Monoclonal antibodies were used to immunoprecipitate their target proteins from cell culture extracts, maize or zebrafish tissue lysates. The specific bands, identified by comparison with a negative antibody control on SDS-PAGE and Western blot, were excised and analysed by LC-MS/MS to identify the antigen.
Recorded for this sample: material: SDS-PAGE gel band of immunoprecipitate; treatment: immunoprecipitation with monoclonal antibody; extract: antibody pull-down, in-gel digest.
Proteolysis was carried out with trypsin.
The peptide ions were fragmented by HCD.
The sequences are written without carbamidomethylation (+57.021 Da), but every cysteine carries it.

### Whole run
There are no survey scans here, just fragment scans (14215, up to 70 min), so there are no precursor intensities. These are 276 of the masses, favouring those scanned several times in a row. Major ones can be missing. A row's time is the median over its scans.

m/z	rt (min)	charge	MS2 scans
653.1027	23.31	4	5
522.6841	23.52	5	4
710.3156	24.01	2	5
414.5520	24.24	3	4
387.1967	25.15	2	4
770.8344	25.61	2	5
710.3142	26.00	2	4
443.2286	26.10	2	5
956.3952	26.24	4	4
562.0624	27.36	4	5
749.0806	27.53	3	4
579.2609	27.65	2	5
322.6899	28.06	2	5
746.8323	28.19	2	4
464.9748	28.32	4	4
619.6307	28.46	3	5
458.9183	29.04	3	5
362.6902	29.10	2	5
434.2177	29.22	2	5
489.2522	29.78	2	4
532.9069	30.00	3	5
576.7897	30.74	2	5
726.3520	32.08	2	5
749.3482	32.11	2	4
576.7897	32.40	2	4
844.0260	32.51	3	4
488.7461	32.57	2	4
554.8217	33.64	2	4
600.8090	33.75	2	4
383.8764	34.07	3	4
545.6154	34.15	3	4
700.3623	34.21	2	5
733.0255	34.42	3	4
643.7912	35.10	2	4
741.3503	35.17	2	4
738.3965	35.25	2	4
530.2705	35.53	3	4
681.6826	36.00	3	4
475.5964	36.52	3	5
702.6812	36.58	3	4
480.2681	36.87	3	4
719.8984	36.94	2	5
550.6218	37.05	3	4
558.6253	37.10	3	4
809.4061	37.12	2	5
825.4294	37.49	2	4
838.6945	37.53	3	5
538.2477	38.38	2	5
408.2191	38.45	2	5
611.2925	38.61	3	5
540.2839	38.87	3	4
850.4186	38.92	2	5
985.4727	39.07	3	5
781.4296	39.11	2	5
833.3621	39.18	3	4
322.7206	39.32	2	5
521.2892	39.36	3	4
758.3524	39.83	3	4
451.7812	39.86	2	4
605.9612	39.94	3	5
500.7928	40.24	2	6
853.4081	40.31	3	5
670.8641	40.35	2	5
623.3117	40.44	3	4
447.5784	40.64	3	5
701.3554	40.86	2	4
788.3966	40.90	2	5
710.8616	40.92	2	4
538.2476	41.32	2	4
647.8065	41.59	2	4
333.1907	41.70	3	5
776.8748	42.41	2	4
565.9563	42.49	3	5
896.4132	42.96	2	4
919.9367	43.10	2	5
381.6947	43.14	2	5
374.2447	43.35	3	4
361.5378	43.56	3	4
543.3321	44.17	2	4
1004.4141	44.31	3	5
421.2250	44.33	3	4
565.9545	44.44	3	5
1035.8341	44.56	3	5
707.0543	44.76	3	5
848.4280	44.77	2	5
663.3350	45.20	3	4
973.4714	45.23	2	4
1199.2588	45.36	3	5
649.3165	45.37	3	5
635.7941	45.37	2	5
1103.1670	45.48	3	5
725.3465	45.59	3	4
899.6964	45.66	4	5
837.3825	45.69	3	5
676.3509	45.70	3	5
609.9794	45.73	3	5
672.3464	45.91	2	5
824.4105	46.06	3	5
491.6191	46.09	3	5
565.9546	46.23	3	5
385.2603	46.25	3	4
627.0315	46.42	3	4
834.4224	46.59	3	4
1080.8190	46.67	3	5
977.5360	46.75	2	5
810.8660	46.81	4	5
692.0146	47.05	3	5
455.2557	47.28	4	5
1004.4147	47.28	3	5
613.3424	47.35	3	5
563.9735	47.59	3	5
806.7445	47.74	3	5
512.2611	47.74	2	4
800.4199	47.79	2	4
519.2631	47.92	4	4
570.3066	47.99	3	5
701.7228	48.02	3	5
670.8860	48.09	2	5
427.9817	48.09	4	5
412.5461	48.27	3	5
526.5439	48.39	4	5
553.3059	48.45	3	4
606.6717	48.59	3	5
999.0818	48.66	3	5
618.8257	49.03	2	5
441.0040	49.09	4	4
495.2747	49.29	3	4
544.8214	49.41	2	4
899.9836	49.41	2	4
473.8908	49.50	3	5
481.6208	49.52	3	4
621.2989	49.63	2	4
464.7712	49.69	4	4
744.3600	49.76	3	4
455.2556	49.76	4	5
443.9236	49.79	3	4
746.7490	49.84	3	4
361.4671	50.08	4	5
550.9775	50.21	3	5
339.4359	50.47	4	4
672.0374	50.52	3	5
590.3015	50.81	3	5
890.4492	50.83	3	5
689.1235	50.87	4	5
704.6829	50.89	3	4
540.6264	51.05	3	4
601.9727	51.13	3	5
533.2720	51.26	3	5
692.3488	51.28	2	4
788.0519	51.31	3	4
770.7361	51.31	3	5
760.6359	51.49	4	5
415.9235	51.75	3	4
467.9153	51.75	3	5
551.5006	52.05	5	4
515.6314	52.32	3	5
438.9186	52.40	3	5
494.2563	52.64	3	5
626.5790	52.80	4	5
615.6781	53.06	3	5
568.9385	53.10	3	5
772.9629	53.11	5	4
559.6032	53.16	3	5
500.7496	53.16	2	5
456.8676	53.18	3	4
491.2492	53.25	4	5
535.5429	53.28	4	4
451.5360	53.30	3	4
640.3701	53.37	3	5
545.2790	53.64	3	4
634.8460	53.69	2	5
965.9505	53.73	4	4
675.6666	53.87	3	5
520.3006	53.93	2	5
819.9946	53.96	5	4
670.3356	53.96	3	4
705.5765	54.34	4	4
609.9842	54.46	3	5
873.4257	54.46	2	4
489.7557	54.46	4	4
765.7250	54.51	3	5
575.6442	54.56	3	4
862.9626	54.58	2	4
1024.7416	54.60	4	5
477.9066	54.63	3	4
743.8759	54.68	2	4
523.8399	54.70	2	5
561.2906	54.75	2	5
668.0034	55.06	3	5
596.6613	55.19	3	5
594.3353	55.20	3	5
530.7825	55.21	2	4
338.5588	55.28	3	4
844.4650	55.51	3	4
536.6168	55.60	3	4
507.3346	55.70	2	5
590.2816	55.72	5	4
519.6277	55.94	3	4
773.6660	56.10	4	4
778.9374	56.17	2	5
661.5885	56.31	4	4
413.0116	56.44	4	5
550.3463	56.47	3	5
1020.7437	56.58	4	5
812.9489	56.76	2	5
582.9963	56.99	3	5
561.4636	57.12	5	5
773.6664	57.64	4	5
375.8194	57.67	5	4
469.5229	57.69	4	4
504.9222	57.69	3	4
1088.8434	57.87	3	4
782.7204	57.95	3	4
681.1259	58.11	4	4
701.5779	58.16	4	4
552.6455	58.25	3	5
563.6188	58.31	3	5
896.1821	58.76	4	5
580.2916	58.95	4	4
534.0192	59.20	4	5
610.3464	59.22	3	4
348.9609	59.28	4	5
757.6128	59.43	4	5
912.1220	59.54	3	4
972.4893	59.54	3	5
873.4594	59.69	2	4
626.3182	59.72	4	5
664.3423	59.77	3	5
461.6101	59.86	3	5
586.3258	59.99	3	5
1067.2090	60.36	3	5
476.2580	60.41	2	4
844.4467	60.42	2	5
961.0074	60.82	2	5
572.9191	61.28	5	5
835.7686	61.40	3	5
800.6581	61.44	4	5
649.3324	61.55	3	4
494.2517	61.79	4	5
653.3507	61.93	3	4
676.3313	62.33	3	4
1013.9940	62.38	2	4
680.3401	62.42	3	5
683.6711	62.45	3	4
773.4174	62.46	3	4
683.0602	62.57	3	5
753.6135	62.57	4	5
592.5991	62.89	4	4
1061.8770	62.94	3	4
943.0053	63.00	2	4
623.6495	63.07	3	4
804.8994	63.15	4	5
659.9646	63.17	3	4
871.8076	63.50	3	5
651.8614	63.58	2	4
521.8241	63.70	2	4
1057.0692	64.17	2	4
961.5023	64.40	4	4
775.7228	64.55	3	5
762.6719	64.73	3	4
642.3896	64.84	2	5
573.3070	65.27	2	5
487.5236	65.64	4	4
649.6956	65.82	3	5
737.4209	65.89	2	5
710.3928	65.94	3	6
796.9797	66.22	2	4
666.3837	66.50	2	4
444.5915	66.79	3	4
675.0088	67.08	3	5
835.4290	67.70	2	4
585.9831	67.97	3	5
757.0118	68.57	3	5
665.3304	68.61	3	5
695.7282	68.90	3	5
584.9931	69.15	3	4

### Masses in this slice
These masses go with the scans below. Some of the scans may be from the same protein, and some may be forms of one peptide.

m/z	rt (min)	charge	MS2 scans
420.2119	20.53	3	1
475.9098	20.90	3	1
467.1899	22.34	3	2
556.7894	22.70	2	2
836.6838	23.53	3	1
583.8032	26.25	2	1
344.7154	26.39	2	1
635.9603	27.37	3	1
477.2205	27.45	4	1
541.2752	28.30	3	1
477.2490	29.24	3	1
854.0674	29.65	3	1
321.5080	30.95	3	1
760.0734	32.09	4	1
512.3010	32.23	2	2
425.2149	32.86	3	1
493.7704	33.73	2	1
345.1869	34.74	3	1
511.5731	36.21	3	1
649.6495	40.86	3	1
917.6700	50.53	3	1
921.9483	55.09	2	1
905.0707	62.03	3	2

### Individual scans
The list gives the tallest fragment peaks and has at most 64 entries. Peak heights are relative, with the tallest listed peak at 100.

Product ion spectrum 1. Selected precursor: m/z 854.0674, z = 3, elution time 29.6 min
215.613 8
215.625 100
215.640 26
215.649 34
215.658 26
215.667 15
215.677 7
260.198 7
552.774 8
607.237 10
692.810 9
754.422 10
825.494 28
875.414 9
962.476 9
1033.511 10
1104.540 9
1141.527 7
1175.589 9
Putative peptide: no reliable match

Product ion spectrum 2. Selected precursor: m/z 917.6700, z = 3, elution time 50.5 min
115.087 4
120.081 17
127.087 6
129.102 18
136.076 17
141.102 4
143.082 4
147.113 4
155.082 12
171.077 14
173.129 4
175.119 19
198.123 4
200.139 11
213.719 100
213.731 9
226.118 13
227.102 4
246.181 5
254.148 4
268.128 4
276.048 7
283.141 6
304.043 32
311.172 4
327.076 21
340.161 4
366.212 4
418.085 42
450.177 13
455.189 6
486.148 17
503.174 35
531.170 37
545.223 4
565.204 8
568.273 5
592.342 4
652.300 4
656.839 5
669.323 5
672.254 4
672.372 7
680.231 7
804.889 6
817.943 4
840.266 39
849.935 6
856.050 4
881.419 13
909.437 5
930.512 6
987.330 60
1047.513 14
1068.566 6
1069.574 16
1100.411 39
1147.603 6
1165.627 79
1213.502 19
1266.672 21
Putative peptide: unassigned

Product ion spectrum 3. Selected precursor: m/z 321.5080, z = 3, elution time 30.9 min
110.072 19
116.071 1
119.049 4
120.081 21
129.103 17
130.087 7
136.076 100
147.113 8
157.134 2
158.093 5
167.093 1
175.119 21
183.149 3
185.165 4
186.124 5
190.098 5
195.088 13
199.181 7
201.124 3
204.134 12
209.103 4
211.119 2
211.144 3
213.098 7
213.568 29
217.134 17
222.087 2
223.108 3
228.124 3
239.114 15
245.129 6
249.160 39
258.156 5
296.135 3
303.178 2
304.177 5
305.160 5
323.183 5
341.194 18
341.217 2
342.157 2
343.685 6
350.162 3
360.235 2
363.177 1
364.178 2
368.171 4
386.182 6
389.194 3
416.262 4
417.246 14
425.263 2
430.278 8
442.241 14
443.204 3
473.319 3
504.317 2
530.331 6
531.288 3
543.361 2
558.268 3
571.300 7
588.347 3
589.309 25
Putative peptide: YIPFTHGK, moderate, 80%; alternatively YLPFTHGK, very low, 15%
Mass alone cannot separate the I and L versions.
Fragment matches (first sequence): 147.113 (y1+); 204.134 (y2+); 341.194 (y3+); 442.241 (y4+); 589.309 (y5+); 343.685 (y6++); 129.103 (y1-H2O+); 130.087 (y1-NH3+); 186.124 (y2-H2O+); 323.183 (y3-H2O+); 571.300 (y5-H2O+); 249.160 (a2+); 167.093 (internal HG-CO); 183.149 (internal IP-CO); 195.088 (internal HG); 211.119 (internal TH-CO); 211.144 (internal IP); 217.134 (internal PF-CO); 239.114 (internal TH); 245.129 (internal PF); 296.135 (internal THG); 368.171 (internal FTH-H2O); 386.182 (internal FTH); 443.204 (internal FTHG); 110.072 (imm(H)); 120.081 (imm(F)); 136.076 (imm(Y))

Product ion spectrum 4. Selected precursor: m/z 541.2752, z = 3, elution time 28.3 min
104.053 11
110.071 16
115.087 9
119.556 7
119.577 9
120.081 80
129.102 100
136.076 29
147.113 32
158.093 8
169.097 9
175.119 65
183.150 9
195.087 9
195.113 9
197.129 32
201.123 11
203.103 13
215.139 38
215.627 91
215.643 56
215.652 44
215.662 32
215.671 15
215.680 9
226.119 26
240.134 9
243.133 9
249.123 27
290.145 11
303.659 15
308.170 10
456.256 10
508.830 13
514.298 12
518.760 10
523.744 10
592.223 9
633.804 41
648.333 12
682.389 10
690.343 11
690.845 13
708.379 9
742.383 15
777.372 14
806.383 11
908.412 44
Putative peptide: ELITEKMEETKDR, very high, 99%
Fragment matches: 175.119 (y1+); 290.145 (y2+); 648.333 (y5+); 777.372 (y6+); 908.412 (y7+); 518.760 (y8++); 633.804 (y10++); 690.343 (y11++); 243.133 (b2+); 158.093 (y1-NH3+); 215.139 (a2+); 104.053 (imm(M)); 690.845 (y11++ isotope)

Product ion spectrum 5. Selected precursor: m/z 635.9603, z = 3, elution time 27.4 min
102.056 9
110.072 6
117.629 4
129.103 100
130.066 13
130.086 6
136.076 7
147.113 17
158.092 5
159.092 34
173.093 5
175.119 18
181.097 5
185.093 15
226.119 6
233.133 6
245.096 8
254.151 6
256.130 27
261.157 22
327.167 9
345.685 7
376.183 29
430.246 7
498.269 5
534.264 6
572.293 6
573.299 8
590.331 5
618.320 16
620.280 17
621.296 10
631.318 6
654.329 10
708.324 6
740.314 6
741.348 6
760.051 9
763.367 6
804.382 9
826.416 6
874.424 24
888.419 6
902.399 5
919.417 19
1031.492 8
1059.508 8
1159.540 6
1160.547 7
Putative peptide: EGIKPM[Oxidation]WEDDANKN[Deamidated]GGK, high, 85%
Fragment matches: 147.113 (y1+); 261.157 (y3+); 376.183 (y4+); 618.320 (y6+); 804.382 (y8+); 919.417 (y9+); 129.103 (y1-H2O+); 130.086 (y1-NH3+); 902.399 (y9-NH3+); 254.151 (b5-H2O++); 654.329 (b6-H2O+); 102.056 (a1+); 159.092 (imm(W))

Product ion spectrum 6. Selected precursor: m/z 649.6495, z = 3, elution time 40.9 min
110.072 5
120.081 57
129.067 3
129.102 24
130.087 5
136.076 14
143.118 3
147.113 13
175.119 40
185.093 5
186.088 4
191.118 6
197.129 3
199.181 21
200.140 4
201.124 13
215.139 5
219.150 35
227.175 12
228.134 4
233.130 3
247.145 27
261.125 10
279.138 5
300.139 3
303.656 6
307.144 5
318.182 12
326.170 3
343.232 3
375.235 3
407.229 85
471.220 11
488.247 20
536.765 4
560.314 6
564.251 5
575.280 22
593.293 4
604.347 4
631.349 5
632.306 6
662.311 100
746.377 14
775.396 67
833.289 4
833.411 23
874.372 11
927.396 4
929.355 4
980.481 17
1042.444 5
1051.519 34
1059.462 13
Putative peptide: LLSSNEDDANILSSPTDR, high, 90%
Fragment matches: 175.119 (y1+); 488.247 (y4+); 575.280 (y5+); 662.311 (y6+); 775.396 (y7+); 227.175 (b2+); 874.372 (b8+); 1059.462 (b10+); 471.220 (y4-NH3+); 279.138 (y5-H2O++); 199.181 (a2+); 185.093 (internal SP); 186.088 (internal AN); 200.140 (internal NI-CO); 201.124 (internal LS); 228.134 (internal NI)

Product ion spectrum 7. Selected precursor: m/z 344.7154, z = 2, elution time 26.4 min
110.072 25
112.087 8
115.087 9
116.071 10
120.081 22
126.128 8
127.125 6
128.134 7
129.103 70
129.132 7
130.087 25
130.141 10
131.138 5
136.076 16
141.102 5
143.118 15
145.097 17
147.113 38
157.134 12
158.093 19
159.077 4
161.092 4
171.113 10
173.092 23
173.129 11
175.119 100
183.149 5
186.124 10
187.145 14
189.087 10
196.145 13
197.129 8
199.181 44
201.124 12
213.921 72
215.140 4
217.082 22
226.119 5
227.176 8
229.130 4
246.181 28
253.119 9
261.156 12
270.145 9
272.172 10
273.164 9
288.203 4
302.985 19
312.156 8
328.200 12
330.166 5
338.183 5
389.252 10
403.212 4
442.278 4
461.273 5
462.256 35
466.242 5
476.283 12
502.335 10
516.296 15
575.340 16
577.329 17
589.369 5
Putative peptide: LLGSSVL, very low, 15%; alternatively IIGSSVI, very low, 15%; alternatively LIGSSVI, very low, 15%; alternatively LLGSSVI, very low, 15%
Mass alone cannot separate the I and L versions.
Fragment matches (first sequence): 462.256 (y5+); 575.340 (y6+); 227.176 (b2+); 199.181 (a2+)

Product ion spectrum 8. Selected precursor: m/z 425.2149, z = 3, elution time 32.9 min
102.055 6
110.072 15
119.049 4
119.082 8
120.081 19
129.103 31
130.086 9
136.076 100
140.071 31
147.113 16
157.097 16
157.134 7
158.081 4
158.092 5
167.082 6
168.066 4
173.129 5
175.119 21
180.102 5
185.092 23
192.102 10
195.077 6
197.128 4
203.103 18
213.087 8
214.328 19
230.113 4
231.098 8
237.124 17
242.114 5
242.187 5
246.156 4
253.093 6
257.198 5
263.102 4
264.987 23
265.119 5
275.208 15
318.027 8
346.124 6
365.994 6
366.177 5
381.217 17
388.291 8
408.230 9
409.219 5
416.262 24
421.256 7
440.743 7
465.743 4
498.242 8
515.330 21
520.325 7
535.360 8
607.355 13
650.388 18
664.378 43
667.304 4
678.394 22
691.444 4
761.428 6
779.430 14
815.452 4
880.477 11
Putative peptide: ETYTEDFIKK, very high, 99%
Fragment matches: 147.113 (y1+); 275.208 (y2+); 388.291 (y3+); 535.360 (y4+); 650.388 (y5+); 779.430 (y6+); 880.477 (y7+); 440.743 (y7++); 231.098 (b2+); 129.103 (y1-H2O+); 130.086 (y1-NH3+); 257.198 (y2-H2O+); 381.217 (y6-H2O++); 213.087 (b2-H2O+); 102.055 (a1+); 203.103 (a2+); 346.124 (internal TED); 120.081 (imm(F)); 136.076 (imm(Y))

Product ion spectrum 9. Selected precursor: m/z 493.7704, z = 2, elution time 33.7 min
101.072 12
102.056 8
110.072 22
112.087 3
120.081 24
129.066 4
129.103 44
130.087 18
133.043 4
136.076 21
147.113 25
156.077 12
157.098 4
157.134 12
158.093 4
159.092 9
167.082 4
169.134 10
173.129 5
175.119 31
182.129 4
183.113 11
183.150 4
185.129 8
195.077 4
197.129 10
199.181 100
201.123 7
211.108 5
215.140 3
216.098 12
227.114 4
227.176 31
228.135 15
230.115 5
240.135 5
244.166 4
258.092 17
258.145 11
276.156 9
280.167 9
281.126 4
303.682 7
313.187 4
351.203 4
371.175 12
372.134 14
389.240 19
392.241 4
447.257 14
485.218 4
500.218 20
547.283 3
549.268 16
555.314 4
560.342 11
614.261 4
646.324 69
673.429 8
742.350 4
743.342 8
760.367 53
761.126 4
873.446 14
Putative peptide: LLNPCLEK, very high, 99%
Fragment matches: 147.113 (y1+); 276.156 (y2+); 389.240 (y3+); 549.268 (y4+); 646.324 (y5+); 760.367 (y6+); 873.446 (y7+); 227.176 (b2+); 129.103 (y1-H2O+); 130.087 (y1-NH3+); 258.145 (y2-H2O+); 742.350 (y6-H2O+); 743.342 (y6-NH3+); 199.181 (a2+); 228.135 (internal LN); 258.092 (internal PC); 371.175 (internal PCL); 372.134 (internal NPC); 485.218 (internal LNPC); 500.218 (internal PCLE); 102.056 (imm(E)); 133.043 (imm(C(cam)))
Looks chimeric with: LAQLITQAK [z=2] - 185.129 (b2+); 313.187 (b3+); 447.257 (y4+); 560.342 (y5+); 673.429 (y6+)

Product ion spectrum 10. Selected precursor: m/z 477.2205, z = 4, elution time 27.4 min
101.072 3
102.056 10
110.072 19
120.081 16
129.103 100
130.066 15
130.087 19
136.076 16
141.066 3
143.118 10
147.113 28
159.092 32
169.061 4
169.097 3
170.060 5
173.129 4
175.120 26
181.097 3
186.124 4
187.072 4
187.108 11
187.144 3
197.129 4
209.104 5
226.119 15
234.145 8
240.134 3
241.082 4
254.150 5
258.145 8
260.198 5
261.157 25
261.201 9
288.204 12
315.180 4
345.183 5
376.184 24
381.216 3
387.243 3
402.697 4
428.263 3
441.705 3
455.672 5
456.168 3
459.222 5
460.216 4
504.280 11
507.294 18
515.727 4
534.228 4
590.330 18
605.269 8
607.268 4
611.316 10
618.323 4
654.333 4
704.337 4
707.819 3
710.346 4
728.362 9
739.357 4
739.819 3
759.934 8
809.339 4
Same neutral mass as scan 5, at another charge and at about the same time. Shared peaks include that scan's y1+, y3+, y4+ and y6+.
Putative peptide: EGIKPM[Oxidation]WEDDANKN[Deamidated]GGK, high, 95%
Fragment matches: 147.113 (y1+); 261.157 (y3+); 376.184 (y4+); 504.280 (y5+); 618.323 (y6+); 345.183 (y7++); 402.697 (y8++); 460.216 (y9++); 739.819 (y13++); 187.072 (b2+); 129.103 (y1-H2O+); 130.087 (y1-NH3+); 186.124 (y2-H2O+); 187.108 (y2-NH3+); 515.727 (y10-H2O++); 707.819 (y13-CH4SO++); 169.061 (b2-H2O+); 507.294 (b5-H2O+); 254.150 (b5-H2O++); 654.333 (b6-H2O+); 102.056 (a1+); 159.092 (imm(W))

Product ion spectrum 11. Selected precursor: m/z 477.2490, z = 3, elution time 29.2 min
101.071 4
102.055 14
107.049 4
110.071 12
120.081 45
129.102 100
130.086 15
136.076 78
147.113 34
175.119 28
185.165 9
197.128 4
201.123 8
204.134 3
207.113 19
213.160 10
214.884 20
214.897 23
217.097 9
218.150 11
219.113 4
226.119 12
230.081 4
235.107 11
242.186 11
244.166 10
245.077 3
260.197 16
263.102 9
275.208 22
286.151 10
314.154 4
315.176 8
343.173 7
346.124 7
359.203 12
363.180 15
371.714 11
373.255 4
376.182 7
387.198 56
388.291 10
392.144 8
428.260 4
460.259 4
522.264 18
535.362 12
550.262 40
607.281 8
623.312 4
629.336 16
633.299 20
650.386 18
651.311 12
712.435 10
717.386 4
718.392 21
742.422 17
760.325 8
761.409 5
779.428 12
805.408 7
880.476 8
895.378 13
Compared with scan 8, this peptide measures about 156.10 Da heavier. Shared peaks include that scan's y1+, y2+, y3+, y4+, y5+, y6+ and y7+. Shifted by that mass: scan 8's b2+ to 387.198 (b3+ here).
Putative peptide: RETYTEDFIKK, very high, 99%
Fragment matches: 147.113 (y1+); 275.208 (y2+); 388.291 (y3+); 535.362 (y4+); 650.386 (y5+); 779.428 (y6+); 880.476 (y7+); 286.151 (b2+); 387.198 (b3+); 550.262 (b4+); 651.311 (b5+); 895.378 (b7+); 129.102 (y1-H2O+); 130.086 (y1-NH3+); 633.299 (b5-H2O+); 359.203 (a3+); 522.264 (a4+); 623.312 (a5+); 235.107 (internal DF-CO); 242.186 (internal IK); 245.077 (internal ED); 263.102 (internal DF); 346.124 (internal TED); 392.144 (internal EDF); 102.055 (imm(E)); 120.081 (imm(F)); 136.076 (imm(Y))

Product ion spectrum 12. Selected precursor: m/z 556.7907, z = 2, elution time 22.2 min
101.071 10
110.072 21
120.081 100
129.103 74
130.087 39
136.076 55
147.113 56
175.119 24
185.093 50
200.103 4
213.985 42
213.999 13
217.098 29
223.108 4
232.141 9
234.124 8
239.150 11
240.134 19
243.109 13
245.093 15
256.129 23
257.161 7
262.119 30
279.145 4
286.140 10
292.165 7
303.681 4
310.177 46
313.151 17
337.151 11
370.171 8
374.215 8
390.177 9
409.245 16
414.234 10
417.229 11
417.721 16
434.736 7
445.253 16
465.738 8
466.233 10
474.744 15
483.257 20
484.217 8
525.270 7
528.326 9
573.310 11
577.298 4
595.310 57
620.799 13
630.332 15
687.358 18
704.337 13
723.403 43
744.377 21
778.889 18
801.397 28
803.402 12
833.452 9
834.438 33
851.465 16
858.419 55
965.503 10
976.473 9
Putative peptide: FNQKGEVYK, very high, 99%
Fragment matches: 147.113 (y1+); 310.177 (y2+); 409.245 (y3+); 595.310 (y5+); 723.403 (y6+); 851.465 (y7+); 965.503 (y8+); 483.257 (y8++); 262.119 (b2+); 390.177 (b3+); 704.337 (b6+); 803.402 (b7+); 129.103 (y1-H2O+); 130.087 (y1-NH3+); 292.165 (y2-H2O+); 577.298 (y5-H2O+); 833.452 (y7-H2O+); 834.438 (y7-NH3+); 417.229 (y7-H2O++); 417.721 (y7-NH3++); 474.744 (y8-NH3++); 245.093 (b2-NH3+); 279.145 (b5-H2O++); 234.124 (a2+); 243.109 (internal NQ); 257.161 (internal QK); 286.140 (internal GEV); 414.234 (internal KGEV); 101.071 (imm(Q)); 120.081 (imm(F)); 136.076 (imm(Y))

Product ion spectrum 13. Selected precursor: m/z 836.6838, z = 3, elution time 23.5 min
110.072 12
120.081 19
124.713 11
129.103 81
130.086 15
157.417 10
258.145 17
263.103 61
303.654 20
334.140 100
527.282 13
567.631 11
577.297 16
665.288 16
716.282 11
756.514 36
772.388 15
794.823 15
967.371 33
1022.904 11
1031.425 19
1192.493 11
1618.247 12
Putative peptide: FDALKDDDSGDHDQNEENSTQK, high, 90%
Fragment matches: 577.297 (y5+); 1192.493 (y10+); 665.288 (y11++); 794.823 (y14++); 967.371 (y17++); 1031.425 (y18++); 263.103 (b2+); 334.140 (b3+); 716.282 (b13++); 129.103 (y1-H2O+); 130.086 (y1-NH3+); 258.145 (y2-NH3+); 1022.904 (y18-NH3++); 110.072 (imm(H)); 120.081 (imm(F))

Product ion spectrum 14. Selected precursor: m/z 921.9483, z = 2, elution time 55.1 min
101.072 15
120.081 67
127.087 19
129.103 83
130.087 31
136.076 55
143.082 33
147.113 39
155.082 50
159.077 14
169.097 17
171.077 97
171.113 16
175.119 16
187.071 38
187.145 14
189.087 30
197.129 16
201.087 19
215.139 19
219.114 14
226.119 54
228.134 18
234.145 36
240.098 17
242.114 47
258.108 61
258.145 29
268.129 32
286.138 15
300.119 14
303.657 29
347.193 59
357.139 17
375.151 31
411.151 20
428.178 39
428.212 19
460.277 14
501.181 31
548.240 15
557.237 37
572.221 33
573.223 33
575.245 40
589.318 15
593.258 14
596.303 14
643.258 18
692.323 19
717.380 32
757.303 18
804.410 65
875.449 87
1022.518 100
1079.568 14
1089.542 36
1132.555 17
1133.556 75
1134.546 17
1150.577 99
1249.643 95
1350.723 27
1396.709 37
Putative peptide: unidentified
Some peaks fit a peptide that may have been co-isolated: STGEAFVQFASQEIAEK [z=2] - 147.113 (y1+); 189.087 (b2+); 347.193 (y3+); 375.151 (b4+); 460.277 (y4+); 589.318 (y5+); 593.258 (b6+); 692.323 (b7+); 717.380 (y6+); 804.410 (y7+); 875.449 (y8+); 1022.518 (y9+); 1150.577 (y10+); 1249.643 (y11+); 1396.709 (y12+)

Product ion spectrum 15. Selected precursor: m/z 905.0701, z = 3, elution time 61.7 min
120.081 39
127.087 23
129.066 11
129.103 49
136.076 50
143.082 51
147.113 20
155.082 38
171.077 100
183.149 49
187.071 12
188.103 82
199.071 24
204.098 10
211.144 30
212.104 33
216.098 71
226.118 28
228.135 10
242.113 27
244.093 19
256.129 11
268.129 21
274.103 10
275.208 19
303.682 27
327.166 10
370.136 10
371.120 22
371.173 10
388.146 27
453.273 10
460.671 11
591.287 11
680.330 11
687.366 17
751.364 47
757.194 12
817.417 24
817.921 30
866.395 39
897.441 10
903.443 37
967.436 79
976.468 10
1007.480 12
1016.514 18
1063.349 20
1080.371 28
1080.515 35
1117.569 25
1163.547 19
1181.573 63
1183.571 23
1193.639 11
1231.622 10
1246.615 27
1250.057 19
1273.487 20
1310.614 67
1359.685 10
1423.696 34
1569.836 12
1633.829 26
Putative peptide: no peptide assigned

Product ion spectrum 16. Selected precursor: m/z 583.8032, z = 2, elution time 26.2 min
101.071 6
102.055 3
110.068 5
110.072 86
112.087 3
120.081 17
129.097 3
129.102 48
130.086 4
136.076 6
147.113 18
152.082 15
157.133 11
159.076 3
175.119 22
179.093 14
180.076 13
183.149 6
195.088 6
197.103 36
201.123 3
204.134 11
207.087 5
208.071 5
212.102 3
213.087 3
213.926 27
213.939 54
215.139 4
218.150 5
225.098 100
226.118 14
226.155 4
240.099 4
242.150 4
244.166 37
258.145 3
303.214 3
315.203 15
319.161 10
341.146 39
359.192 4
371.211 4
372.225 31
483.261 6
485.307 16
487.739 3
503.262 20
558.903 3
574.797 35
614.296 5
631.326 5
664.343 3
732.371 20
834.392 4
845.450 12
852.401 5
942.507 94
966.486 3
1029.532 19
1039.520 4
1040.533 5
Putative peptide: HSPLTQMGPAK, very high, 99%
Fragment matches: 147.113 (y1+); 218.150 (y2+); 315.203 (y3+); 372.225 (y4+); 503.262 (y5+); 631.326 (y6+); 732.371 (y7+); 845.450 (y8+); 942.507 (y9+); 1029.532 (y10+); 225.098 (b2+); 664.343 (b6+); 852.401 (b8+); 129.102 (y1-H2O+); 130.086 (y1-NH3+); 201.123 (y2-NH3+); 614.296 (y6-NH3+); 207.087 (b2-H2O+); 834.392 (b8-H2O+); 197.103 (a2+); 574.797 (parent-H2O++); 215.139 (internal LT); 226.118 (internal GPA); 101.071 (imm(Q)); 110.072 (imm(H))

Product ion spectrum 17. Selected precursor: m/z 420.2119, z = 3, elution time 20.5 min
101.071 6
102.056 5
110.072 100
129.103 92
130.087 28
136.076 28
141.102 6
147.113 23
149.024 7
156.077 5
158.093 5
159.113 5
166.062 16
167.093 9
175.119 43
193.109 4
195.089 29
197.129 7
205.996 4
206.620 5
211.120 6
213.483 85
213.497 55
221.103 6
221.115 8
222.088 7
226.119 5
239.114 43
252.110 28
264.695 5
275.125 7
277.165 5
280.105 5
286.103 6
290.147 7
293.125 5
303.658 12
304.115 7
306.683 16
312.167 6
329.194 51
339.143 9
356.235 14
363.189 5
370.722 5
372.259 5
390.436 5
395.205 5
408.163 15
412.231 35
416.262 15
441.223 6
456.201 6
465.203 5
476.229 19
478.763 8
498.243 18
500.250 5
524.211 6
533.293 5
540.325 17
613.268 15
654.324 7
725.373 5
Putative peptide: THTDSIKM[Oxidation]PGR, moderate, 65%
Fragment matches: 175.119 (y1+); 329.194 (y3+); 476.229 (y4+); 239.114 (b2+); 158.093 (y1-NH3+); 412.231 (y4-CH4SO+); 540.325 (y5-CH4SO+); 221.103 (b2-H2O+); 524.211 (b5-H2O+); 211.120 (a2+); 312.167 (a3+); 286.103 (internal TDS-H2O); 304.115 (internal TDS); 110.072 (imm(H))

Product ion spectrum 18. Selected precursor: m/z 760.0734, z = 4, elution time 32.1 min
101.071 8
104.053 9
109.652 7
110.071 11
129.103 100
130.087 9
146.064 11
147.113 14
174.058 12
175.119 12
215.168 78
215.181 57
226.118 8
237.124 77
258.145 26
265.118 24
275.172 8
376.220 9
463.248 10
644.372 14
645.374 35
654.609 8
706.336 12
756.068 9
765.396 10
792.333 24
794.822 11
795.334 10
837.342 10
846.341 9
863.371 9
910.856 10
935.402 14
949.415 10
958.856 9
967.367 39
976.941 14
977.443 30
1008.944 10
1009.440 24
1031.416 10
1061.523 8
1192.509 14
Relative to scan 13, the neutral mass is about 529.23 Da heavier. Shared peaks include scan 13's y10+, y14++, y17++ and y18++. Moved by the same mass: scan 13's b2+ to 792.333 (b6+ here), b3+ to 863.371 (b7+ here).
Putative peptide: [Acetyl]-MNNKFDALKDDDSGDHDQNEENSTQK, very high, 99%
Fragment matches: 147.113 (y1+); 275.172 (y2+); 376.220 (y3+); 463.248 (y4+); 706.336 (y6+); 949.415 (y8+); 1192.509 (y10+); 794.822 (y14++); 967.367 (y17++); 1031.416 (y18++); 174.058 (b1+); 792.333 (b6+); 863.371 (b7+); 129.103 (y1-H2O+); 130.087 (y1-NH3+); 258.145 (y2-NH3+); 958.856 (y17-NH3++); 846.341 (b7-NH3+); 146.064 (a1+); 101.071 (imm(Q)); 104.053 (imm(M)); 110.071 (imm(H))

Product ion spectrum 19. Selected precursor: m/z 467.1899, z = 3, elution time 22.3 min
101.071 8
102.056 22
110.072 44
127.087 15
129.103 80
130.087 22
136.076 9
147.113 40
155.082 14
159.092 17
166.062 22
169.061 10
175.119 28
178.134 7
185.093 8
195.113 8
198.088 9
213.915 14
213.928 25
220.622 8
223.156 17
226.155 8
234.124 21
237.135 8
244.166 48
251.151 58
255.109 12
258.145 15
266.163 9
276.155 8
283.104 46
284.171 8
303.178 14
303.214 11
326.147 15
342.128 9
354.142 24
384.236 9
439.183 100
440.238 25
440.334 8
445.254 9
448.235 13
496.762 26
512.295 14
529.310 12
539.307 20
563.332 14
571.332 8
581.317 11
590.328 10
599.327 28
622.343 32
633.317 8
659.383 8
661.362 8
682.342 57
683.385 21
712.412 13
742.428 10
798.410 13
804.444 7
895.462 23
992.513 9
Putative peptide: none found
Some peaks fit a peptide that may have been co-isolated: RQVQSLM[Oxidation]VHQR [z=3] - 175.119 (y1+); 303.178 (y2+); 384.236 (b3+); 440.238 (y3+); 512.295 (b4+); 539.307 (y4+); 599.327 (b5+); 712.412 (b6+)

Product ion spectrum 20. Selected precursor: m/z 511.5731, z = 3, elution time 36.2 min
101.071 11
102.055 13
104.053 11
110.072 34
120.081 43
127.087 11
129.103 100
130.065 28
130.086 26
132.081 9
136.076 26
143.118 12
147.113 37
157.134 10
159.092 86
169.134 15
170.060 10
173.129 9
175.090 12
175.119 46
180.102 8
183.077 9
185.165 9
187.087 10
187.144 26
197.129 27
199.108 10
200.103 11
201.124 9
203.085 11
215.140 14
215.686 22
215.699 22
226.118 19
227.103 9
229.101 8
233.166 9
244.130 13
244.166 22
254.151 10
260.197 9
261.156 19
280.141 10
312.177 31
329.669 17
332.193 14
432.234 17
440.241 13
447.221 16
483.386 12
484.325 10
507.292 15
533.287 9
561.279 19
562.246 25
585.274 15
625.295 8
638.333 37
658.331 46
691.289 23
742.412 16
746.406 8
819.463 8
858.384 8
Putative peptide: EGIKPMWEDDANK, very high, 99%
Fragment matches: 147.113 (y1+); 261.156 (y2+); 332.193 (y3+); 447.221 (y4+); 562.246 (y5+); 691.289 (y6+); 129.103 (y1-H2O+); 130.086 (y1-NH3+); 244.130 (y2-NH3+); 507.292 (b5-H2O+); 254.151 (b5-H2O++); 638.333 (b6-H2O+); 102.055 (a1+); 104.053 (imm(M)); 159.092 (imm(W))

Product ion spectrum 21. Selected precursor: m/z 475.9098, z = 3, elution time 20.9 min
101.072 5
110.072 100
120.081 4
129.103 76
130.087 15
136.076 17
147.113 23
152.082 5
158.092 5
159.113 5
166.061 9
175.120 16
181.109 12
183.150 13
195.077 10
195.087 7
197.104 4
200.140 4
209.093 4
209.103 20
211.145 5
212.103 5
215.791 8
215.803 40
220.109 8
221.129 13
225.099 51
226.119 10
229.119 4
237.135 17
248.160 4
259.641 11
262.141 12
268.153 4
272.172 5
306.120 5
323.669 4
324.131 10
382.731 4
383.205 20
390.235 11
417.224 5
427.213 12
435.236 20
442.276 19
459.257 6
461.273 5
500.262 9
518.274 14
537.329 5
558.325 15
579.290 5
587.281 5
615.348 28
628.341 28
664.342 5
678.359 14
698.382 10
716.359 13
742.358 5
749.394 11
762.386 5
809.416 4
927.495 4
Relative to scan 16, this peptide measures about 259.12 Da heavier. The peaks in common include scan 16's b2+, b6+ and y1+. Shifted by that mass: that scan's y5+ to 762.386 (y7+ here).
Putative peptide: HSPLTQM[Oxidation]GPAKDK, very high, 99%
Fragment matches: 147.113 (y1+); 262.141 (y2+); 390.235 (y3+); 461.273 (y4+); 558.325 (y5+); 615.348 (y6+); 762.386 (y7+); 225.099 (b2+); 435.236 (b4+); 664.342 (b6+); 129.103 (y1-H2O+); 130.087 (y1-NH3+); 698.382 (y7-CH4SO+); 927.495 (y9-CH4SO+); 417.224 (b4-H2O+); 518.274 (b5-H2O+); 259.641 (b5-H2O++); 323.669 (b6-H2O++); 197.104 (a2+); 226.119 (internal GPA); 101.072 (imm(Q)); 110.072 (imm(H))

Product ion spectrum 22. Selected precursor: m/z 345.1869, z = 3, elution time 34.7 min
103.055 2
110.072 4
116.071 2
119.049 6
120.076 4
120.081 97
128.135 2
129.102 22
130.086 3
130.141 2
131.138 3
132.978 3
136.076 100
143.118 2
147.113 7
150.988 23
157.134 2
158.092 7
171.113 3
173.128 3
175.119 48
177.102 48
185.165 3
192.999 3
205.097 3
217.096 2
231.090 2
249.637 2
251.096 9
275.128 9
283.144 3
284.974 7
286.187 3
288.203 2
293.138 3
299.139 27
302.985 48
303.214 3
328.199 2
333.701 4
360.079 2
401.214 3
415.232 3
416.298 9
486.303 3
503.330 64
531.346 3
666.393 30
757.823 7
Putative peptide: GFYYSLKR, very high, 99%
Fragment matches: 175.119 (y1+); 303.214 (y2+); 416.298 (y3+); 503.330 (y4+); 666.393 (y5+); 333.701 (y5++); 415.232 (y6++); 205.097 (b2+); 158.092 (y1-NH3+); 286.187 (y2-NH3+); 486.303 (y4-NH3+); 177.102 (a2+); 120.081 (imm(F)); 136.076 (imm(Y))

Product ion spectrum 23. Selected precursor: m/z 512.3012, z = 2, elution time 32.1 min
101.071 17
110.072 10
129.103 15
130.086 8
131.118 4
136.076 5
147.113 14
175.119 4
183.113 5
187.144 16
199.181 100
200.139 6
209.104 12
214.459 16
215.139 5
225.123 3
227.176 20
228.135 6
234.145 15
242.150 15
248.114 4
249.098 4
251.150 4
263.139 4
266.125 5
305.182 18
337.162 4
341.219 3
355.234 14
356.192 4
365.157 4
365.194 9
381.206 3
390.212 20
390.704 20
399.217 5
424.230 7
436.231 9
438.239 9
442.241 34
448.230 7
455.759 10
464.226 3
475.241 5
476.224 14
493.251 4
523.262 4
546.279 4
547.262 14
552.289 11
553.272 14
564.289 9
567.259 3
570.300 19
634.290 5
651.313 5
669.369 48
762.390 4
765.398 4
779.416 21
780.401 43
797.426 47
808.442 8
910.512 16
Putative peptide: HAGINALISK, high, 90%
Fragment matches: 147.113 (y1+); 234.145 (y2+); 209.104 (b2+); 266.125 (b3+); 493.251 (b5+); 564.289 (b6+); 129.103 (y1-H2O+); 130.086 (y1-NH3+); 248.114 (b3-H2O+); 475.241 (b5-H2O+); 476.224 (b5-NH3+); 546.279 (b6-H2O+); 547.262 (b6-NH3+); 110.072 (imm(H))

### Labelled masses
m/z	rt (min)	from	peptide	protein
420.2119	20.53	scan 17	THTDSIKM[Oxidation]PGR (uncertain)	EIF4E2, if the peptide is right
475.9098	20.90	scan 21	HSPLTQM[Oxidation]GPAKDK	MRPS28
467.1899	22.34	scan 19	unknown	-
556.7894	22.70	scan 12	FNQKGEVYK	DBT
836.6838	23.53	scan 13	FDALKDDDSGDHDQNEENSTQK	EIF4E2
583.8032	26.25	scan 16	HSPLTQMGPAK	MRPS28
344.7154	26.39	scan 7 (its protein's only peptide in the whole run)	LLGSSVL (only a guess)	LDLRAD3 (or a close relative), if the peptide is right (rests on one peptide)
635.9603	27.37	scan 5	EGIKPM[Oxidation]WEDDANKN[Deamidated]GGK	EIF4E2
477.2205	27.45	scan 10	EGIKPM[Oxidation]WEDDANKN[Deamidated]GGK	EIF4E2
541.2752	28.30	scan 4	ELITEKMEETKDR	FAM210A
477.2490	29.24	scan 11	RETYTEDFIKK	MRPS9
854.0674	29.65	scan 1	unknown	-
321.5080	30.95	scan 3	YIPFTHGK (I or L uncertain)	RER1
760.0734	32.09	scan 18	[Acetyl]-MNNKFDALKDDDSGDHDQNEENSTQK	EIF4E2
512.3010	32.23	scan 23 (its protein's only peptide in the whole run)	HAGINALISK	Endoglucanase (B8A3N2) (rests on one peptide)
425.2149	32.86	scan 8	ETYTEDFIKK	MRPS9
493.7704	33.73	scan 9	LLNPCLEK	TRRAP
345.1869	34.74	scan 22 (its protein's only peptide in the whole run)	GFYYSLKR	MFAP4 (rests on one peptide)
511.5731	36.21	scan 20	EGIKPMWEDDANK	EIF4E2
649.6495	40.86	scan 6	LLSSNEDDANILSSPTDR	MED24
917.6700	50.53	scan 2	unknown	-
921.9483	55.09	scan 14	unknown	-
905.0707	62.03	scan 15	unknown	-

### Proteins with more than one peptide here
- Scans 5, 10, 13, 18 and 20: 4 peptides of Eukaryotic translation initiation factor 4E type 2 (EIF4E2, O60573, Homo sapiens). These scans cover residues 1-26 and 118-134 of its 245 residues. Scan 17 may belong here too.
- Scans 8 and 11: 2 peptides of Small ribosomal subunit protein uS9m (MRPS9, P82933, Homo sapiens). These scans cover residues 66-76 of its 396 residues.
- Scans 16 and 21: 2 peptides of Small ribosomal subunit protein bS1m (MRPS28, Q9Y2Q9, Homo sapiens). These scans cover residues 86-98 of its 187 residues.